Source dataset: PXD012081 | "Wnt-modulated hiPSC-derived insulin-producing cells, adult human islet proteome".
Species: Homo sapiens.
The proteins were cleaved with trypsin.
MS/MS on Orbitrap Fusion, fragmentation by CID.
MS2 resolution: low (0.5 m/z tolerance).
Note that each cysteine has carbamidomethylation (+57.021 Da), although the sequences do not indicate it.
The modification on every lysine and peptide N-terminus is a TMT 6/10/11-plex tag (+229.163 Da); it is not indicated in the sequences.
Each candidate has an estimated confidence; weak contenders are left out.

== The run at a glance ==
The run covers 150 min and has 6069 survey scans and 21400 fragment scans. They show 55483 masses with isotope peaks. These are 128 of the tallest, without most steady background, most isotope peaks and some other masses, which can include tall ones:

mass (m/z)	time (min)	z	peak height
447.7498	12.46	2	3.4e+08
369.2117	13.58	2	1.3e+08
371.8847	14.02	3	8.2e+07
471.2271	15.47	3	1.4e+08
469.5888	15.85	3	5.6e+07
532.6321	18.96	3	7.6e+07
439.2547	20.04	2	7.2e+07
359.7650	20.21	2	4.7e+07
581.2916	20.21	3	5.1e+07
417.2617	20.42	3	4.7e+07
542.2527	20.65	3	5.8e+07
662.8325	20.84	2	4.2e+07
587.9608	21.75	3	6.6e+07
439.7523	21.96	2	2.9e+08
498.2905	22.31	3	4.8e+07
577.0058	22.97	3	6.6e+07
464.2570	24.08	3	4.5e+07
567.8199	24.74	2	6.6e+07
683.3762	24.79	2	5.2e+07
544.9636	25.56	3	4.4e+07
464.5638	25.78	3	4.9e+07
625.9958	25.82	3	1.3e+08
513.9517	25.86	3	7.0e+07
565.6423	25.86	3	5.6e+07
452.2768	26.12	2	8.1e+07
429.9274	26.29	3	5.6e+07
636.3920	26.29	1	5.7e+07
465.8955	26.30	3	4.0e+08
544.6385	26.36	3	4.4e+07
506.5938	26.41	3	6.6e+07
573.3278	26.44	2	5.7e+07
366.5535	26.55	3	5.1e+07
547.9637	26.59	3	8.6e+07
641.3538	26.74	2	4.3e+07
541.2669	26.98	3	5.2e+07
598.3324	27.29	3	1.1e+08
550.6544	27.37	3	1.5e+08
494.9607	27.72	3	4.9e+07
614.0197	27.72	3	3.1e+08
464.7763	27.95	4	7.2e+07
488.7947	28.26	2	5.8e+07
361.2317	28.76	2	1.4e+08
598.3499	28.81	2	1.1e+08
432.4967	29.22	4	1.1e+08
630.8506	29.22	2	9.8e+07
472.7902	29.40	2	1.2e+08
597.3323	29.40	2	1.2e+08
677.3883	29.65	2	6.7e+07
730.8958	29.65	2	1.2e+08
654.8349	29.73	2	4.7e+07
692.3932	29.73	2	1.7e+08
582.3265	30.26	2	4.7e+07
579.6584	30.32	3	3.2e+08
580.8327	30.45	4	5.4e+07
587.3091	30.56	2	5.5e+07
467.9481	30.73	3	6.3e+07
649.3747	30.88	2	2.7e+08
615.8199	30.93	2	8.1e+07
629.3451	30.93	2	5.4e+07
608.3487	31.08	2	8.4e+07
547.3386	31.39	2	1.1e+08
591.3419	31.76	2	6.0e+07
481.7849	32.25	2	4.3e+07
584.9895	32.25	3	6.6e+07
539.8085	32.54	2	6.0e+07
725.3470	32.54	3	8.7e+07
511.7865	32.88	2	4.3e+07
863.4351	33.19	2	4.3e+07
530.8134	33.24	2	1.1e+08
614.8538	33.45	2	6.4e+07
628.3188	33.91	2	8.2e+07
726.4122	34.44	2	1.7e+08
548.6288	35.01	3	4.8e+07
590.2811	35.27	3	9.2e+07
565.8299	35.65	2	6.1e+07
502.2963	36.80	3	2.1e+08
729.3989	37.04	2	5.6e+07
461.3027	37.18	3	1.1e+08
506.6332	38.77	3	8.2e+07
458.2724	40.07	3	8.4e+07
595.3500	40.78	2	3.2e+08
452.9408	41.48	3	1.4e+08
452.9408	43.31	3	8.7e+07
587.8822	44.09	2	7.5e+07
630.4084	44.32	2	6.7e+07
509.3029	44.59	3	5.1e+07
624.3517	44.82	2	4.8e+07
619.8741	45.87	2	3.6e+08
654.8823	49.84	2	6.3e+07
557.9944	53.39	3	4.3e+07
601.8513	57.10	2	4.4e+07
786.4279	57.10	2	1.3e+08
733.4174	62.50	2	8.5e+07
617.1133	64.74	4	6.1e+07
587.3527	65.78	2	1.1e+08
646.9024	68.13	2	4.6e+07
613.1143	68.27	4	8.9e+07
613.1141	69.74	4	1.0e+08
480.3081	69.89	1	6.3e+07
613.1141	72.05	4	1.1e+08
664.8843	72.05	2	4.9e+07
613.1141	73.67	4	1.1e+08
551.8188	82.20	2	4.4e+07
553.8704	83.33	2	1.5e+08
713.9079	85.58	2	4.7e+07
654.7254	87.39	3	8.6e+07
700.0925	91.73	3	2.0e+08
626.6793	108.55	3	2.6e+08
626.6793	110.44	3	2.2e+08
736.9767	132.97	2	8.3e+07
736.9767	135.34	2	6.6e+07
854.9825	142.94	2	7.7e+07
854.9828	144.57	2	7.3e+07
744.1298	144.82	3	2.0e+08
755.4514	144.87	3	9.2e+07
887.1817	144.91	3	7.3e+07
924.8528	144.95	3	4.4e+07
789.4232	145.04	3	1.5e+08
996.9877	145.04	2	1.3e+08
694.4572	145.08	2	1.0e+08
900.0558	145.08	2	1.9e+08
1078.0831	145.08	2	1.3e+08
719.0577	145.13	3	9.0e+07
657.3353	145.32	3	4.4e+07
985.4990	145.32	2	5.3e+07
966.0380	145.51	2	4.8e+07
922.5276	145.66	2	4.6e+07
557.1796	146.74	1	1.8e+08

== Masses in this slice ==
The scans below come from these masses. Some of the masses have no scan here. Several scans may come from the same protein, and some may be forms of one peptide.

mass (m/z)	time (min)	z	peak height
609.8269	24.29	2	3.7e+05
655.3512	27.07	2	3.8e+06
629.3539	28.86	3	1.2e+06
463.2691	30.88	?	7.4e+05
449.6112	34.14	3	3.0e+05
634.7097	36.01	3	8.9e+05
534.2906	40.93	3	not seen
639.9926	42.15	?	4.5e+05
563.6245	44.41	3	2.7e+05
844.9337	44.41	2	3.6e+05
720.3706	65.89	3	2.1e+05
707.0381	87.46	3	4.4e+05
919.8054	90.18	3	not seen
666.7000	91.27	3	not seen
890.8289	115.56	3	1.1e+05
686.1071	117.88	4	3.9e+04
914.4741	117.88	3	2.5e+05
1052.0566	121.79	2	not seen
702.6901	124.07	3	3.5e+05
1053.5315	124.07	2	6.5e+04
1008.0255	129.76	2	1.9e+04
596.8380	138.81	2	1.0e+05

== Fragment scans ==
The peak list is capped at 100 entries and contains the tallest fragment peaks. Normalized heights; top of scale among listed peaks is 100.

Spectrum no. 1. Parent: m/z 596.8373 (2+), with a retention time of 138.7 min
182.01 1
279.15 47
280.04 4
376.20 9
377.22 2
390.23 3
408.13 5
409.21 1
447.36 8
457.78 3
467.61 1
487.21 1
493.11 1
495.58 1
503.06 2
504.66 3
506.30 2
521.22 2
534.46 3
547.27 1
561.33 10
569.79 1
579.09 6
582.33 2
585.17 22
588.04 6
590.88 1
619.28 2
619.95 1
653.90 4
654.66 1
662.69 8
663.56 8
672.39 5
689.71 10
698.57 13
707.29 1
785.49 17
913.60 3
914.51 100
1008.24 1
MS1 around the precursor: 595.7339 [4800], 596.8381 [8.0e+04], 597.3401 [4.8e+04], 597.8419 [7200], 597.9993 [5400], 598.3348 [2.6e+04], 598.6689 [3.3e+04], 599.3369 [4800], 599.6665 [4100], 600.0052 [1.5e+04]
Best hit: no peptide assigned

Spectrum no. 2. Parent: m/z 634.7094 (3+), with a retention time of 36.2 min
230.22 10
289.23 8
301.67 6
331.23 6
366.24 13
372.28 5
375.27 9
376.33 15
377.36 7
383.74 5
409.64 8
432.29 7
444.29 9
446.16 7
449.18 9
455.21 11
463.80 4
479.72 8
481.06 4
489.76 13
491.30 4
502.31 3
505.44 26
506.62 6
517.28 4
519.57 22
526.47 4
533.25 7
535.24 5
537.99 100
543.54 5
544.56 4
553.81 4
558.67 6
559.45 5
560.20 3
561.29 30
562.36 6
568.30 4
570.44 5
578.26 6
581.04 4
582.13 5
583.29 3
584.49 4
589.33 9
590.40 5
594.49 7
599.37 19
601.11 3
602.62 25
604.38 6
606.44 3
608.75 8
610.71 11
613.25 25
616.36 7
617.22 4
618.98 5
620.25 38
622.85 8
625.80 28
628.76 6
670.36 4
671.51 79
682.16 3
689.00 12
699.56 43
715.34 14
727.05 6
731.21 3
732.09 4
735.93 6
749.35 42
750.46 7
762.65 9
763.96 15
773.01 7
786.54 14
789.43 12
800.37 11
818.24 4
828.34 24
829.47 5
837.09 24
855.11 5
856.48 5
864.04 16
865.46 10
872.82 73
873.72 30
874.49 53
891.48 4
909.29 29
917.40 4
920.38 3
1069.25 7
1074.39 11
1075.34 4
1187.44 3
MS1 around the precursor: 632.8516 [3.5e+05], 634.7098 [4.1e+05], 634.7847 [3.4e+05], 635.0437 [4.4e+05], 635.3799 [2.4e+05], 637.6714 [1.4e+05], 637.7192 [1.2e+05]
Best hit: TTEPGIPKDEK
ID confidence: 99%
Could also be: none
Protein: Dedicator of cytokinesis protein 6 (DOCK6, Q96HP0)
Fragment assignments: b1 331.23, y1 376.33, b2 432.29, y2 505.44, y2 13C 506.62, a3 533.25, y5^2+ 537.99, b3 561.29, b3 13C 562.36, y6^2+ 594.49, y3 620.25, y7^2+ 622.85, y8^2+ 671.51, b9^2+ 699.56, b5 715.34, y9^2+ 735.93, b10^2+ 763.96, y10^2+ 786.54, b6 828.34, b6 13C 829.47

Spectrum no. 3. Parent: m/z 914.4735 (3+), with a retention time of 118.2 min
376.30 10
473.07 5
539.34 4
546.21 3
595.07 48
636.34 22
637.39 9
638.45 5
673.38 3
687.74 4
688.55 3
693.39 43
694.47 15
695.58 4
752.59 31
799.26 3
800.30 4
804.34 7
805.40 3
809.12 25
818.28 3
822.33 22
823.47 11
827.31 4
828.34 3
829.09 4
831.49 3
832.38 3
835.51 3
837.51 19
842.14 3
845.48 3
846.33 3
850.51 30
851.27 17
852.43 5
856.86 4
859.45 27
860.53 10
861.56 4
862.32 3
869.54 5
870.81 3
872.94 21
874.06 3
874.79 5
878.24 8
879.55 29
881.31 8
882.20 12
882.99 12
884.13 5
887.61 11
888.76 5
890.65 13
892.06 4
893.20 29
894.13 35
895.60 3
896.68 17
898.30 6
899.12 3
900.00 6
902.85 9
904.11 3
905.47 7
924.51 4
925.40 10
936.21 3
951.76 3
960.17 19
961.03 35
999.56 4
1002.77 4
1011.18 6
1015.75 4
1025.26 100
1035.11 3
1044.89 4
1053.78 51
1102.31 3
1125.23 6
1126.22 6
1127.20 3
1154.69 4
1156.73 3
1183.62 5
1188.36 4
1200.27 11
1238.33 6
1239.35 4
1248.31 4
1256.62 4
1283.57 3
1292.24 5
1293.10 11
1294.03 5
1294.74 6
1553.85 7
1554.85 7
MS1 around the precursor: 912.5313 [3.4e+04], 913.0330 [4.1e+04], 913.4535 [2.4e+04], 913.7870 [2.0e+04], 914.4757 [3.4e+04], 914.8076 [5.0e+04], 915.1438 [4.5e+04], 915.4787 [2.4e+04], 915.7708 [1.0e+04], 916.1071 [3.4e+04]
Best hit: LSVSGRDEN[+0.9840]SVELTMAEGPYK
ID confidence: 90%
Could also be: none
Protein: Neutral alpha-glucosidase AB (GANAB, Q14697)
Fragment assignments: y1 376.30, y2 539.34, b9^2+ 595.07, y3 636.34, y3 13C 637.39, b5 673.38, b11^2+ 687.74, y4 693.39, y4 13C 694.47, b12^2+ 752.59, y5-18 804.34, b13^2+ 809.12, y5 822.33, y5 13C 823.47, b14-18^2+ 850.51, b14^2+ 859.45, y14-18^2+ 890.65, y6 893.20, b15^2+ 925.40, b16^2+ 960.17, b17^2+ 1025.26, y16^2+ 1035.11, b18^2+ 1053.78, y19^2+ 1156.73, b20^2+ 1183.62, y20^2+ 1200.27, y12 1553.85, y12 13C 1554.85

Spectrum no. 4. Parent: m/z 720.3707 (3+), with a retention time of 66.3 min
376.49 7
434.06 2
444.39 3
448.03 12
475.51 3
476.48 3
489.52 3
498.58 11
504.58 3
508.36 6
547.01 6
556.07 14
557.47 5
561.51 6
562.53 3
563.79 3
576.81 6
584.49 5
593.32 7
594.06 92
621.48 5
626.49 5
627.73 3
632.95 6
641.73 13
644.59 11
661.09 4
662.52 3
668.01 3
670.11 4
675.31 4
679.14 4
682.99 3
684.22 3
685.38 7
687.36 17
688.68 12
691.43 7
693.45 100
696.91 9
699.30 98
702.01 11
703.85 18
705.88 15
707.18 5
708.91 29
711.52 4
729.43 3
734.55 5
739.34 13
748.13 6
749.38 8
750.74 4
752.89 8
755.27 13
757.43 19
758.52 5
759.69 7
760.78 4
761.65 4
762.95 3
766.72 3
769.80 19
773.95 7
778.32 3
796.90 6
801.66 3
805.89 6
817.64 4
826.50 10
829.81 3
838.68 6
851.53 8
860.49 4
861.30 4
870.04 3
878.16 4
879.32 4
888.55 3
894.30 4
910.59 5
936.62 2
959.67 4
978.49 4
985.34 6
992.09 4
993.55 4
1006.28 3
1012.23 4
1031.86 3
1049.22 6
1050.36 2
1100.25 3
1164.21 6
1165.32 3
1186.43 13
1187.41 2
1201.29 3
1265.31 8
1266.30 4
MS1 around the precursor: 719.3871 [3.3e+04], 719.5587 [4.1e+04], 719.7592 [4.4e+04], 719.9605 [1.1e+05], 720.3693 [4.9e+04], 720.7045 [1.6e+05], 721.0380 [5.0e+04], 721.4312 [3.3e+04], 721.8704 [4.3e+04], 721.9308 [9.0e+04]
Best hit: DLVSIHTDGNEQLSVM[+15.9949]R
ID confidence: 99%
Could also be: none
Protein: Echinoderm microtubule-associated protein-like 4 (EML4, Q9HC35)
Fragment assignments: b6^2+ 448.03, b7^2+ 498.58, y4 508.36, b8^2+ 556.07, b3 557.47, b10^2+ 641.73, b4 644.59, b11-18^2+ 696.91, y12^2+ 702.01, b11^2+ 705.88, b5-18 739.34, y6 749.38, b5 757.43, b12^2+ 769.80, b13^2+ 826.50

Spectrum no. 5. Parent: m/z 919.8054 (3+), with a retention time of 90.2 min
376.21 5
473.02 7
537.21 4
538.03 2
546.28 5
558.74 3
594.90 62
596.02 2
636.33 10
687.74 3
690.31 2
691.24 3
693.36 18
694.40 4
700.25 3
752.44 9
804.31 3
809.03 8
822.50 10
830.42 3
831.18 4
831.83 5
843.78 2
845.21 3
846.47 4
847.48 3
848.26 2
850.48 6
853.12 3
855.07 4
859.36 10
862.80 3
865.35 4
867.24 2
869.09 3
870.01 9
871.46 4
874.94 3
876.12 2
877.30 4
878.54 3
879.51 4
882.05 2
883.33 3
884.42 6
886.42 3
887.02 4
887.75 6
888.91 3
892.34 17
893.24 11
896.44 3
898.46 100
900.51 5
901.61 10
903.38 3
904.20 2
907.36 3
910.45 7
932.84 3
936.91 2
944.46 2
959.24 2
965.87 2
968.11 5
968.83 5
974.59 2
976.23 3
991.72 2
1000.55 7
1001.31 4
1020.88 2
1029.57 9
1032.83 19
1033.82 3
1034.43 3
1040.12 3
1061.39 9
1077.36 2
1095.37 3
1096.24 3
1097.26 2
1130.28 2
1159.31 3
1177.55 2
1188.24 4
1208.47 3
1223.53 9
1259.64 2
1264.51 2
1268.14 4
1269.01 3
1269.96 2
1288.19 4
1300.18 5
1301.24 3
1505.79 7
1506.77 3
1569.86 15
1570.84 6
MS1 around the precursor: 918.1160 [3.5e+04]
Compared with scan 3, the neutral mass is about 16.00 Da heavier. Recurring here: scan 3's b9^2+, b12^2+, b13^2+, b14^2+, y1, y3, y4 and y5. Shifted by that mass, divided by the ion's charge: that scan's b17^2+ to 1032.83, b18^2+ to 1061.39, y12 to 1569.86.
Best hit: LSVSGRDEN[+0.9840]SVELTM[+15.9949]AEGPYK
ID confidence: 98%
Could also be: none
Protein: Neutral alpha-glucosidase AB (GANAB, Q14697)
Fragment assignments: y1 376.21, b9^2+ 594.90, y3 636.33, y4 693.36, y4 13C 694.40, b12^2+ 752.44, b13^2+ 809.03, y5 822.50, b14^2+ 859.36, y14-18^2+ 898.46, y14^2+ 907.36, b7 944.46, b17^2+ 1032.83, b18^2+ 1061.39, y12 1569.86, y12 13C 1570.84

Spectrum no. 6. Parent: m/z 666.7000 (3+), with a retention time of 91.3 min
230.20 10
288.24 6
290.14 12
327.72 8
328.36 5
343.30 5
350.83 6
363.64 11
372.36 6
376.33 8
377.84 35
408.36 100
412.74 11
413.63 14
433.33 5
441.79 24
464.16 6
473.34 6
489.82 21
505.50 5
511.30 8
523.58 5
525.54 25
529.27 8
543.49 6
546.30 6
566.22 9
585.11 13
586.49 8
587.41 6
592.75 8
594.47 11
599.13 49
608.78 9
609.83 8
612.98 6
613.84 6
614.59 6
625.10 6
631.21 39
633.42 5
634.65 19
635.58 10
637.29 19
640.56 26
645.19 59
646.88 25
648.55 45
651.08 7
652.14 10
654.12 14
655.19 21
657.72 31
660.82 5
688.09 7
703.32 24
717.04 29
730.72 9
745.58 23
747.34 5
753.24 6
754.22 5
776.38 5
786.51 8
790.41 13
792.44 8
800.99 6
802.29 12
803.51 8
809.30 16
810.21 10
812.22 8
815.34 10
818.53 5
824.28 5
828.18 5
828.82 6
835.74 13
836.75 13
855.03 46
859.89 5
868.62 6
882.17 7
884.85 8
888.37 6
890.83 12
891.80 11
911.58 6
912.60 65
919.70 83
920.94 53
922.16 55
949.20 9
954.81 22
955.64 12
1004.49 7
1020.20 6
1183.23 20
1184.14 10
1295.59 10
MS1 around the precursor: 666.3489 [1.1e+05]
Best hit: LKDYAFVHFEDR
ID confidence: 99%
Could also be: none
Protein: Heterogeneous nuclear ribonucleoprotein R (HNRNPR, O43390)
Fragment assignments: y2 290.14, b1 343.30, b2^2+ 350.83, b3^2+ 408.36, b4^2+ 489.82, b5^2+ 525.54, y4 566.22, b6^2+ 599.13, b11^3+ 608.78, b7^2+ 648.55, y5 703.32, b8^2+ 717.04, b9^2+ 790.41, y6 802.29, b10^2+ 855.03, b11^2+ 912.60, b7 1295.59

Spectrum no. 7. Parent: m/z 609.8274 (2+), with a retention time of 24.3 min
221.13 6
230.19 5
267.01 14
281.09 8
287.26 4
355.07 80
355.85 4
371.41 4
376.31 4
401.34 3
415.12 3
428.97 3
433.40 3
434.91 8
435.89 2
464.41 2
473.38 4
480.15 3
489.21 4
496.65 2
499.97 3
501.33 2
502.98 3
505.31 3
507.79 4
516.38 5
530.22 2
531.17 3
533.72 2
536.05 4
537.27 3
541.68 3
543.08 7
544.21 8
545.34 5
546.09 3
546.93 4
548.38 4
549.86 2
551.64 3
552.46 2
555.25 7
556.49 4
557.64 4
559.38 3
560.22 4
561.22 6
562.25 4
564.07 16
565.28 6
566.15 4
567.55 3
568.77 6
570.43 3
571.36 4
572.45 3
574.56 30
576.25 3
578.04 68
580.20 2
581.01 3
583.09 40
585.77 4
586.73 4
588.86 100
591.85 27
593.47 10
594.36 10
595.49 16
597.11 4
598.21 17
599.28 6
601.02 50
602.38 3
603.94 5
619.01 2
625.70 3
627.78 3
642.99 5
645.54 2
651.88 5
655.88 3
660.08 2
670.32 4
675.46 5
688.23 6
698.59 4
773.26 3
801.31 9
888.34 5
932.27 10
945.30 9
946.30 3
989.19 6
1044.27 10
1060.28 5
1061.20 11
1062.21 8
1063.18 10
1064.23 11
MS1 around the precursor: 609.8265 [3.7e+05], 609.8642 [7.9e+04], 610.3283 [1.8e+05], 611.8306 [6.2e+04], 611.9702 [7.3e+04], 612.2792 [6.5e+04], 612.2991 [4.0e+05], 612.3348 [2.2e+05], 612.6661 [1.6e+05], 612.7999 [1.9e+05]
Best hit: GPCGSLSGVR
ID confidence: 90%
Could also be: none
Protein: Protein PRRC2C (PRRC2C, Q9Y520)
Fragment assignments: y5 531.17, b3 544.21, b4-18 583.09, b5 688.23, b6 801.31, b7 888.34, y9 932.27, b8 945.30, b8 13C 946.30, b9 1044.27

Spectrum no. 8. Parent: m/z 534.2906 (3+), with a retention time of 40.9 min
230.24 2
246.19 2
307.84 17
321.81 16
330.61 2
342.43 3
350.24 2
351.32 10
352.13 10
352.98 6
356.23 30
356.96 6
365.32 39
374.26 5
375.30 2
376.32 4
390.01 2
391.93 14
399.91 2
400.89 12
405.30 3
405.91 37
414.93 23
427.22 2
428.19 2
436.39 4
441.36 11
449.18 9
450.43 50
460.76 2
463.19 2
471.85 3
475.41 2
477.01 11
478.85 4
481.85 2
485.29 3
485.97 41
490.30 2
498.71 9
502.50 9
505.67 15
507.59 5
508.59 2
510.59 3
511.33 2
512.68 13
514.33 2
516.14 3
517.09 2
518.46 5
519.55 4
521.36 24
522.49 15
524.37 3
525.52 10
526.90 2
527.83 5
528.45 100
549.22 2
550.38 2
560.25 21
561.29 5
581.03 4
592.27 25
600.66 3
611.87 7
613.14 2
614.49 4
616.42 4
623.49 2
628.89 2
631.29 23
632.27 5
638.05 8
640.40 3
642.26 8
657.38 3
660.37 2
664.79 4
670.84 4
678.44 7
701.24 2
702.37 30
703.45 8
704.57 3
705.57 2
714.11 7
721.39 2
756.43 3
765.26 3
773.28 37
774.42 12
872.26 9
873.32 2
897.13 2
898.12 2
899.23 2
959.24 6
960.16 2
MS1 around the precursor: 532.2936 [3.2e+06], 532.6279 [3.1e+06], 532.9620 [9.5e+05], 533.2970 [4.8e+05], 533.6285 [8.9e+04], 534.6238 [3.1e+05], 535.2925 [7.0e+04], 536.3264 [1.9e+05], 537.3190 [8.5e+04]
Best hit: QFHSVAAAWQAR
ID confidence: 99%
Could also be: none
Protein: Neurobeachin-like protein 2 (NBEAL2, Q6ZNJ1)
Fragment assignments: b3^2+ 321.81, y3-18 or b4-18^2+ 356.23, b4^2+ 365.32, y3 374.26, y3 13C 375.30, b5^2+ 414.93, b6-18^2+ 441.36, b6^2+ 450.43, b7^2+ 485.97, b8^2+ 521.36, parent-18^3+ 528.45, y4 560.25, y4 13C 561.29, y5 631.29, y5 13C 632.27, b3 642.26, b10^2+ 678.44, y6 702.37, y6 13C 703.45, y7 773.28, y7 13C 774.42

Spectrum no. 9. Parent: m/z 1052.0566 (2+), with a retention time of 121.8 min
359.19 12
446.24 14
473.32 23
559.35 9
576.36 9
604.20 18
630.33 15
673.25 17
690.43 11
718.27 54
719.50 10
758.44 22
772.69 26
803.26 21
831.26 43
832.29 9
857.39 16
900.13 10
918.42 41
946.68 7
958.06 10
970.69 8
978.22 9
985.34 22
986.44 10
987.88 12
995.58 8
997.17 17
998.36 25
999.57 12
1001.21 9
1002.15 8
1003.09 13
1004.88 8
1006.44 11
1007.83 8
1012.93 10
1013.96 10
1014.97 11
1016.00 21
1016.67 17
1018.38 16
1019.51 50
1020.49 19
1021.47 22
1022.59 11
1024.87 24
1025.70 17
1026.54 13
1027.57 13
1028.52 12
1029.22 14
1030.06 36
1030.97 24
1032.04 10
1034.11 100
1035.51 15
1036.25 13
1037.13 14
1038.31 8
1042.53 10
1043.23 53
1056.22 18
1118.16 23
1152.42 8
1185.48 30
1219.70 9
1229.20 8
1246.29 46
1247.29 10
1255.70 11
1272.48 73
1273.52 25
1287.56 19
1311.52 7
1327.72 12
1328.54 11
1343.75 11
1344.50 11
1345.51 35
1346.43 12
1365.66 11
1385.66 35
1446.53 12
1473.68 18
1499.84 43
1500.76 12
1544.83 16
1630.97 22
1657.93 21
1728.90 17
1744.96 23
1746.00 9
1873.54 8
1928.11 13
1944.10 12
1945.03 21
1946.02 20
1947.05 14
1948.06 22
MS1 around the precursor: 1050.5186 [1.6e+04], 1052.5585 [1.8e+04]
Best hit: ENMNLSEAQVQALALSR
ID confidence: 99%
Could also be: none
Protein: Transcriptional regulator ATRX (ATRX, P46100)
Fragment assignments: b1 359.19, y4 446.24, b2 473.32, y5 559.35, a3 576.36, b3 604.20, y6 630.33, b4 718.27, y7 758.44, a5 803.26, b5 831.26, b5 13C 832.29, y8 857.39, b6 918.42, y9 985.34, y9 13C 986.44, a7 1019.51, parent-18^2+ 1043.23, y11 1185.48, b9 1246.29, b9 13C 1247.29, y12 1272.48, y12 13C 1273.52, b10 1345.51, b10 13C 1346.43, y13 1385.66, b11 1473.68, y14 1499.84, y14 13C 1500.76, b12 1544.83, y15 1630.97, b13 1657.93, b14 1728.90, y16 1744.96, y16 13C 1746.00

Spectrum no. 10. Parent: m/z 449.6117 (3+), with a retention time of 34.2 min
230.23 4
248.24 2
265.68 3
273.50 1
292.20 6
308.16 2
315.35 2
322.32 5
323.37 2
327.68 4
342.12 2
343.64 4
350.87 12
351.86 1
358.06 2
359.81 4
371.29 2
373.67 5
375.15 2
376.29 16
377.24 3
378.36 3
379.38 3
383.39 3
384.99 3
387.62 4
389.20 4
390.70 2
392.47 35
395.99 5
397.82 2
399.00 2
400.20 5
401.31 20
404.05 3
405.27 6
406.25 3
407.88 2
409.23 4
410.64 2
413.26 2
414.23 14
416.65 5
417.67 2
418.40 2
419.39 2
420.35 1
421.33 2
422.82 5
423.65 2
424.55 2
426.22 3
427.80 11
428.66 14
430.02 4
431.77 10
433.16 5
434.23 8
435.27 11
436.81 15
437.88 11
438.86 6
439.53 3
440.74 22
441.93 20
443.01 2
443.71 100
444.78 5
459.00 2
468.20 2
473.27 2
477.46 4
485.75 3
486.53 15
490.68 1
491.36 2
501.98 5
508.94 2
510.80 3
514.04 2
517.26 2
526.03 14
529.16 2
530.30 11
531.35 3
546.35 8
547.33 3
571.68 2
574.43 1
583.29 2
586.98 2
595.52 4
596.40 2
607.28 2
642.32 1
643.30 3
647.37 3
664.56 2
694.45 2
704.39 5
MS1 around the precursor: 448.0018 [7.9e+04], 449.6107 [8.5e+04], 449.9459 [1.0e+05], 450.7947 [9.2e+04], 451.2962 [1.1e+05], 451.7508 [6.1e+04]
Best hit: YHLGTVAK
ID confidence: 90%
Could also be: none
Protein: Choline transporter-like protein 1 (SLC44A1, Q8WWI5)
Fragment assignments: b4^2+ 350.87, y1 376.29, y1 13C 377.24, b5-18^2+ 392.47, b5^2+ 401.31, parent-18^3+ 443.71, b7^2+ 486.53, b2 530.30, b2 13C 531.35, y3 546.35, y3 13C 547.33, b3 643.30, y4 647.37, y5 704.39

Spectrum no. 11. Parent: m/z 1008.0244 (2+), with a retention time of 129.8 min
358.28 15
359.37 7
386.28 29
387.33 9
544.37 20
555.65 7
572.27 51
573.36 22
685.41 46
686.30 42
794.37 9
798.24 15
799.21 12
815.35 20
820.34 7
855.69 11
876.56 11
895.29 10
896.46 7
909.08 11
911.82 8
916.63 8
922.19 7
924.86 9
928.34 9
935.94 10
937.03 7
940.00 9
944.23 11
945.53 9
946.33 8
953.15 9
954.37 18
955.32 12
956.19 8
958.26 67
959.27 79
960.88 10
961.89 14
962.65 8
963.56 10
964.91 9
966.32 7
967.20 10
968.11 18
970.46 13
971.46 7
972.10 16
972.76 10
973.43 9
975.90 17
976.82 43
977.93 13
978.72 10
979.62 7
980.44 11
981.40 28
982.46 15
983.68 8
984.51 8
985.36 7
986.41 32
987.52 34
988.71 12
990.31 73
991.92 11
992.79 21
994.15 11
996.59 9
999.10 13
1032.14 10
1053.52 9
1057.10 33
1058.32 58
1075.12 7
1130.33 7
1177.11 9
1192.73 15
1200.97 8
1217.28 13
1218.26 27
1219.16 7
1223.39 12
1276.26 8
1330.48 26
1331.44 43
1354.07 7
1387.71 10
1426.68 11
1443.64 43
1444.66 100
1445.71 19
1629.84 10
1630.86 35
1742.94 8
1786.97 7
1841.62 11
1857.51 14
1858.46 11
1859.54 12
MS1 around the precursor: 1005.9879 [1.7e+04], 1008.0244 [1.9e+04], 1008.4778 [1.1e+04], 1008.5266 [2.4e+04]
Best hit: GVWPEGSDGTDINALVR
ID confidence: 99%
Could also be: none
Protein: Echinoderm microtubule-associated protein-like 4 (EML4, Q9HC35)
Fragment assignments: a2 358.28, b2 386.28, a3 544.37, y5 or b3 572.27, y6 685.41, b5 798.24, y15^2+ 815.35, parent-18^2+ 999.10, b11 1330.48, y14 1443.64, y15 1629.84

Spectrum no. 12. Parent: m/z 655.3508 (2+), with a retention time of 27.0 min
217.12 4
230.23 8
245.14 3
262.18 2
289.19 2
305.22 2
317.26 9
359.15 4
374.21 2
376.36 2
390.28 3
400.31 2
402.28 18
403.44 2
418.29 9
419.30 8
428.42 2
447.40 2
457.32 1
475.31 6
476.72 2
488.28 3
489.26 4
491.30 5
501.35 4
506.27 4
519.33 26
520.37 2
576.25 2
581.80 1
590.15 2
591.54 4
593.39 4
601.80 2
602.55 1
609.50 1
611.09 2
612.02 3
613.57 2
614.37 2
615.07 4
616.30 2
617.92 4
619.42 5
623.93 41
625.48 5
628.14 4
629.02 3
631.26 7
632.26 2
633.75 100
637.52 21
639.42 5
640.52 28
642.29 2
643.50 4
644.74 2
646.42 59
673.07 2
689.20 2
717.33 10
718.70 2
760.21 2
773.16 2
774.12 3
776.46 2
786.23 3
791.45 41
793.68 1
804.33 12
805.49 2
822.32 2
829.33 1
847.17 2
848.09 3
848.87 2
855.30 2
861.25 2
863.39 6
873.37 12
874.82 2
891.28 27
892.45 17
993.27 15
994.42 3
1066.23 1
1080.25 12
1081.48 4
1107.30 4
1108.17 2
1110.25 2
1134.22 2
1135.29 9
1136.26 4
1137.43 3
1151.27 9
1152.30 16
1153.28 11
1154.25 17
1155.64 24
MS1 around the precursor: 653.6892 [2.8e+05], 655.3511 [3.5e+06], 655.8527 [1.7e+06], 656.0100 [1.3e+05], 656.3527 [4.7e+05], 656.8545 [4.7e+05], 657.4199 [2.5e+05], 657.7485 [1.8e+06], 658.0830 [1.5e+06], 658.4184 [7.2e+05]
Best hit: STTPTSSPFR
ID confidence: 99%
Could also be: none
Protein: Protein PRRC2C (PRRC2C, Q9Y520)
Fragment assignments: a1 289.19, y2-17 305.22, b1 317.26, a2 390.28, y3-17 402.28, y3-17 13C 403.44, b2 418.29, y4-17 489.26, a3 491.30, b3-18 501.35, y4 506.27, b3 519.33, b3 13C 520.37, y5-17 576.25, y5 593.39, parent-18^2+ 646.42, b5 717.33, a6 776.46, y7 791.45, b6 804.33, b6 13C 805.49, b7-18 873.37, b7 891.28, y9 993.27, y9 13C 994.42

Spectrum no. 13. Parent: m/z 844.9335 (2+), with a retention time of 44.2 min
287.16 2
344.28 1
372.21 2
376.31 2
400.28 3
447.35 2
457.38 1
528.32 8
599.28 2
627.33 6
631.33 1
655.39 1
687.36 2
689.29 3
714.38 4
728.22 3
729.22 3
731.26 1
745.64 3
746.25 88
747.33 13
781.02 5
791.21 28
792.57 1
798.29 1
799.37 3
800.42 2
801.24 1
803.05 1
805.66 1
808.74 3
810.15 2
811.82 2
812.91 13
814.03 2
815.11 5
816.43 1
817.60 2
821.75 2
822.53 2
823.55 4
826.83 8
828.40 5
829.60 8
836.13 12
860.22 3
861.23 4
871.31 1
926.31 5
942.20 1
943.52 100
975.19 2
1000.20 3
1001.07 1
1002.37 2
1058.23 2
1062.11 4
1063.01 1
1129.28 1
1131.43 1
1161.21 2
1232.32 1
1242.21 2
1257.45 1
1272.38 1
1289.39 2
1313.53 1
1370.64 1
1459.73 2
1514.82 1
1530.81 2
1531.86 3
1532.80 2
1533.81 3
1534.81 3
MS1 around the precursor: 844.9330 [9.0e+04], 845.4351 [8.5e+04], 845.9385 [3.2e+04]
Best hit: GIQVSNN[+0.9840]GPCLGSR
ID confidence: 99%
Could also be: none
Protein: Long-chain-fatty-acid--CoA ligase 1 (ACSL1, P33121)
Fragment assignments: b2 400.28, b3 528.32, b4 627.33, y6 689.29, b5 714.38, y7-18 728.22, y7-17 729.22, y7 746.25, y7 13C 747.33, b6 828.40, parent-18^2+ 836.13, y8 861.23, b7-17 926.31, b7 943.52

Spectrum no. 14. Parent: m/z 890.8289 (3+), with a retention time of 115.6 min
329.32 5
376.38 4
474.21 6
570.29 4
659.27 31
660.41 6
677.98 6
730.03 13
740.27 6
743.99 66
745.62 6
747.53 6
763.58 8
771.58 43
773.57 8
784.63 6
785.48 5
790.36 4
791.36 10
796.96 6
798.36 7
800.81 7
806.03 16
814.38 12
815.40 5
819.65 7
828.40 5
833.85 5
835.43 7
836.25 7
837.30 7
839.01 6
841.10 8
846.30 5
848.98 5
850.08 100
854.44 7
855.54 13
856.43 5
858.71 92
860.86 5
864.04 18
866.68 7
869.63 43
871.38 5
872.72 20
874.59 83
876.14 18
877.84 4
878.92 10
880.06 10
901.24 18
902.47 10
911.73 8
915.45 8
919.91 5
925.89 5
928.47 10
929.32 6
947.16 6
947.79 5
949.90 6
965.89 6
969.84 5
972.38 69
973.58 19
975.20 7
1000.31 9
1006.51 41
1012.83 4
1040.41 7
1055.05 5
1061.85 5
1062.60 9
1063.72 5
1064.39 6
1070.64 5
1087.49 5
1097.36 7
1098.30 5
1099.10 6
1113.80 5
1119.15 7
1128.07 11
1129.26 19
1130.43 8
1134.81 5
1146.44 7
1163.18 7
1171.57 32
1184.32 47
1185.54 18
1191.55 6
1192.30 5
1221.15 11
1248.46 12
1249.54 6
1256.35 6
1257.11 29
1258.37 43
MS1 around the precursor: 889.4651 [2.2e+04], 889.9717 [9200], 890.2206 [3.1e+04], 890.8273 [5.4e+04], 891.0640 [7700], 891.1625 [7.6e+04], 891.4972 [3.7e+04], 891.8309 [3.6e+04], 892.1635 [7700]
Best hit: VSQDLEVEKPDASPTSLQLR
ID confidence: 99%
Could also be: none
Protein: SAM and SH3 domain-containing protein 1 (SASH1, O94885)
Fragment assignments: b4 659.27, b4 13C 660.41, b9^2+ 743.99, y12^2+ 771.58, y7 814.38, y7 13C 815.40, b11^2+ 850.08, y8 or b6 901.24, y15^2+ 949.90, y9 972.38, y9 13C 973.58, b7 1000.31, y16^2+ 1006.51, b16-18^2+ 1062.60, y10 1087.49, y18^2+ or b17^2+ 1128.07, b8 1129.26, b8 13C 1130.43, y19^2+ 1171.57, y11 1184.32, b19^2+ 1248.46

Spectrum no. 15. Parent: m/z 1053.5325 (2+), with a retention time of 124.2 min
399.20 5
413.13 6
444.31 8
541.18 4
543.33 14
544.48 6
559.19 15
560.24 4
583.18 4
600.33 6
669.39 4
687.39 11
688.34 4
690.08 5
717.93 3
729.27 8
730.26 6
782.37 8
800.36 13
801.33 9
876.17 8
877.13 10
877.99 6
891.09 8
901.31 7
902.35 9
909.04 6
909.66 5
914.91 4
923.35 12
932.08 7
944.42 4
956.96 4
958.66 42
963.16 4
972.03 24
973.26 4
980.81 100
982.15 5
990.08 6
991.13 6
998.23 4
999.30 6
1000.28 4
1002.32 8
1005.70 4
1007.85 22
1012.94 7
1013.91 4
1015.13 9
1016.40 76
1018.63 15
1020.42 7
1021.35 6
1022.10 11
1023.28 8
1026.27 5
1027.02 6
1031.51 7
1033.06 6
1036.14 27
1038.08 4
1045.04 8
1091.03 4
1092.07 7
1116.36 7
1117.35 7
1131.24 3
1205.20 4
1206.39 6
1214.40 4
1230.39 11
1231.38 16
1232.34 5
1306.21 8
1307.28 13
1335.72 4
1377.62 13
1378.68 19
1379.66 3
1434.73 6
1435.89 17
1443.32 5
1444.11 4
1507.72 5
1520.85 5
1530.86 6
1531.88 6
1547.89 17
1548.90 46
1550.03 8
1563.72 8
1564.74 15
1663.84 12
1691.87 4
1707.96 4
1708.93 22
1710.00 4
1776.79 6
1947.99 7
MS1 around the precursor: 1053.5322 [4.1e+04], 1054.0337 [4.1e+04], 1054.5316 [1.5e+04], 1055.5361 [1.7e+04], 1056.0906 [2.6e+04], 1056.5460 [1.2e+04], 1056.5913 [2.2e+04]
Best hit: TIVGSITNTNFGICHDAG
ID confidence: 99%
Could also be: none
Protein: Colipase (CLPS, P04118)
Fragment assignments: y4 399.20, b2 444.31, y5-18 541.18, b3 543.33, b3 13C 544.48, y5 559.19, y5 13C 560.24, b4 600.33, b5-18 669.39, b5 687.39, b5 13C 688.34, y7 729.27, b6 800.36, y8 876.17, b16^2+ 980.81, b17^2+ 1016.40, b11 1377.62, b12 1434.73, b13-17 1530.86, b13-17 13C 1531.88, b13 1547.89, y15 1563.72, b14 1707.96

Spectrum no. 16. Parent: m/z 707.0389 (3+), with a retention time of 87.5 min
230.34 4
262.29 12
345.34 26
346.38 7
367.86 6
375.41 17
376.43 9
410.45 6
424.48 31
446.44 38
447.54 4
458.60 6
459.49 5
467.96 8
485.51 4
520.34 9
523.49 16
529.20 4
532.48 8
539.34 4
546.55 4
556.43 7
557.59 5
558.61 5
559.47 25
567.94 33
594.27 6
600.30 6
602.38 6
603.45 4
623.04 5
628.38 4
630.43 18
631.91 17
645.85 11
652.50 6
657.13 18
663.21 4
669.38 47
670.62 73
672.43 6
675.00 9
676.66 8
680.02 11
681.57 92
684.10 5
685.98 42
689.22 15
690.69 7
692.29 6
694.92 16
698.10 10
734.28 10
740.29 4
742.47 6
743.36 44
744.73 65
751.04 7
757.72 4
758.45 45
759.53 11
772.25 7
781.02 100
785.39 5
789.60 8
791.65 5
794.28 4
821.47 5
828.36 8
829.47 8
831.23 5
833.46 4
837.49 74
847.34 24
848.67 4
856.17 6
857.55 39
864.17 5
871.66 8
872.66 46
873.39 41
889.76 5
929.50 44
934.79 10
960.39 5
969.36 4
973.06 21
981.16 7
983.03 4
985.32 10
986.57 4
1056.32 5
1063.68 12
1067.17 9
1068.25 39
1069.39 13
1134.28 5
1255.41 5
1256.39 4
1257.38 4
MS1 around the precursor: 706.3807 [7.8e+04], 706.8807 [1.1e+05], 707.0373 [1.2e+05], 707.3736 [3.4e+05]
Compared with scan 9, this peptide measures about 16.00 Da heavier. Shared peaks include that scan's y4, y5, y6, y7 and y8. Moved by the same mass: that scan's b4 to 734.28, b5 to 847.34.
Best hit: ENM[+15.9949]NLSEAQVQALALSR
ID confidence: 99%
Could also be: none
Protein: Transcriptional regulator ATRX (ATRX, P46100)
Fragment assignments: y2 262.29, y3 375.41, b5^2+ 424.48, y4 446.44, y4 13C 447.54, b7^2+ 532.48, y5 559.47, b8^2+ 567.94, b3-18 602.38, y6 630.43, b9^2+ 631.91, b10^2+ 681.57, b4 734.28, y7 758.45, y7 13C 759.53, b12^2+ 781.02, b5-18 829.47, b13^2+ 837.49, b5 847.34, y8 857.55, b14^2+ 873.39, b15^2+ 929.50, b16^2+ 973.06, b7 1063.68

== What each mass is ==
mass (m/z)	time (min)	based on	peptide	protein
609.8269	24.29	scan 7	GPCGSLSGVR	PRRC2C
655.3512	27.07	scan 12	STTPTSSPFR	PRRC2C
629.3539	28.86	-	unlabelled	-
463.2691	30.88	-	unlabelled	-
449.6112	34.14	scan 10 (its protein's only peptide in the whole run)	YHLGTVAK	SLC44A1 (rests on one peptide)
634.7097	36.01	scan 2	TTEPGIPKDEK	DOCK6
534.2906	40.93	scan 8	QFHSVAAAWQAR	NBEAL2
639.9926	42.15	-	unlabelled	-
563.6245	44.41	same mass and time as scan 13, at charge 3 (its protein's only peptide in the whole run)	GIQVSNN[+0.9840]GPCLGSR	ACSL1 (rests on one peptide)
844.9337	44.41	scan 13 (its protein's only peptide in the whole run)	GIQVSNN[+0.9840]GPCLGSR	ACSL1 (rests on one peptide)
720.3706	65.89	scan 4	DLVSIHTDGNEQLSVM[+15.9949]R	EML4
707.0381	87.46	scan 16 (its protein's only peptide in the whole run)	ENM[+15.9949]NLSEAQVQALALSR	ATRX (rests on one peptide)
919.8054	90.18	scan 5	LSVSGRDEN[+0.9840]SVELTM[+15.9949]AEGPYK	GANAB
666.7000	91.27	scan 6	LKDYAFVHFEDR	HNRNPR
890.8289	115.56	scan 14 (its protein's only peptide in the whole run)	VSQDLEVEKPDASPTSLQLR	SASH1 (rests on one peptide)
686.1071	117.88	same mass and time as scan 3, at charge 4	LSVSGRDEN[+0.9840]SVELTMAEGPYK	GANAB
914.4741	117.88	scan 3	LSVSGRDEN[+0.9840]SVELTMAEGPYK	GANAB
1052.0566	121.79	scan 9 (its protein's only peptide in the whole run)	ENMNLSEAQVQALALSR	ATRX (rests on one peptide)
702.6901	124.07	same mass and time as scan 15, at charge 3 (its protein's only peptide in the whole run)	TIVGSITNTNFGICHDAG	CLPS (rests on one peptide)
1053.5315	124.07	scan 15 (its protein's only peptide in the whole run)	TIVGSITNTNFGICHDAG	CLPS (rests on one peptide)
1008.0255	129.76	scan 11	GVWPEGSDGTDINALVR	EML4
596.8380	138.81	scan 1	unlabelled	-

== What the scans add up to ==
- Scans 4 and 11: 2 peptides of Echinoderm microtubule-associated protein-like 4 (EML4, Q9HC35). These scans cover residues 666-682 and 781-797 of its 981 residues.
- Scans 7 and 12: 2 peptides of Protein PRRC2C (PRRC2C, Q9Y520). These scans cover residues 2680-2689 and 2786-2795 of its 2896 residues.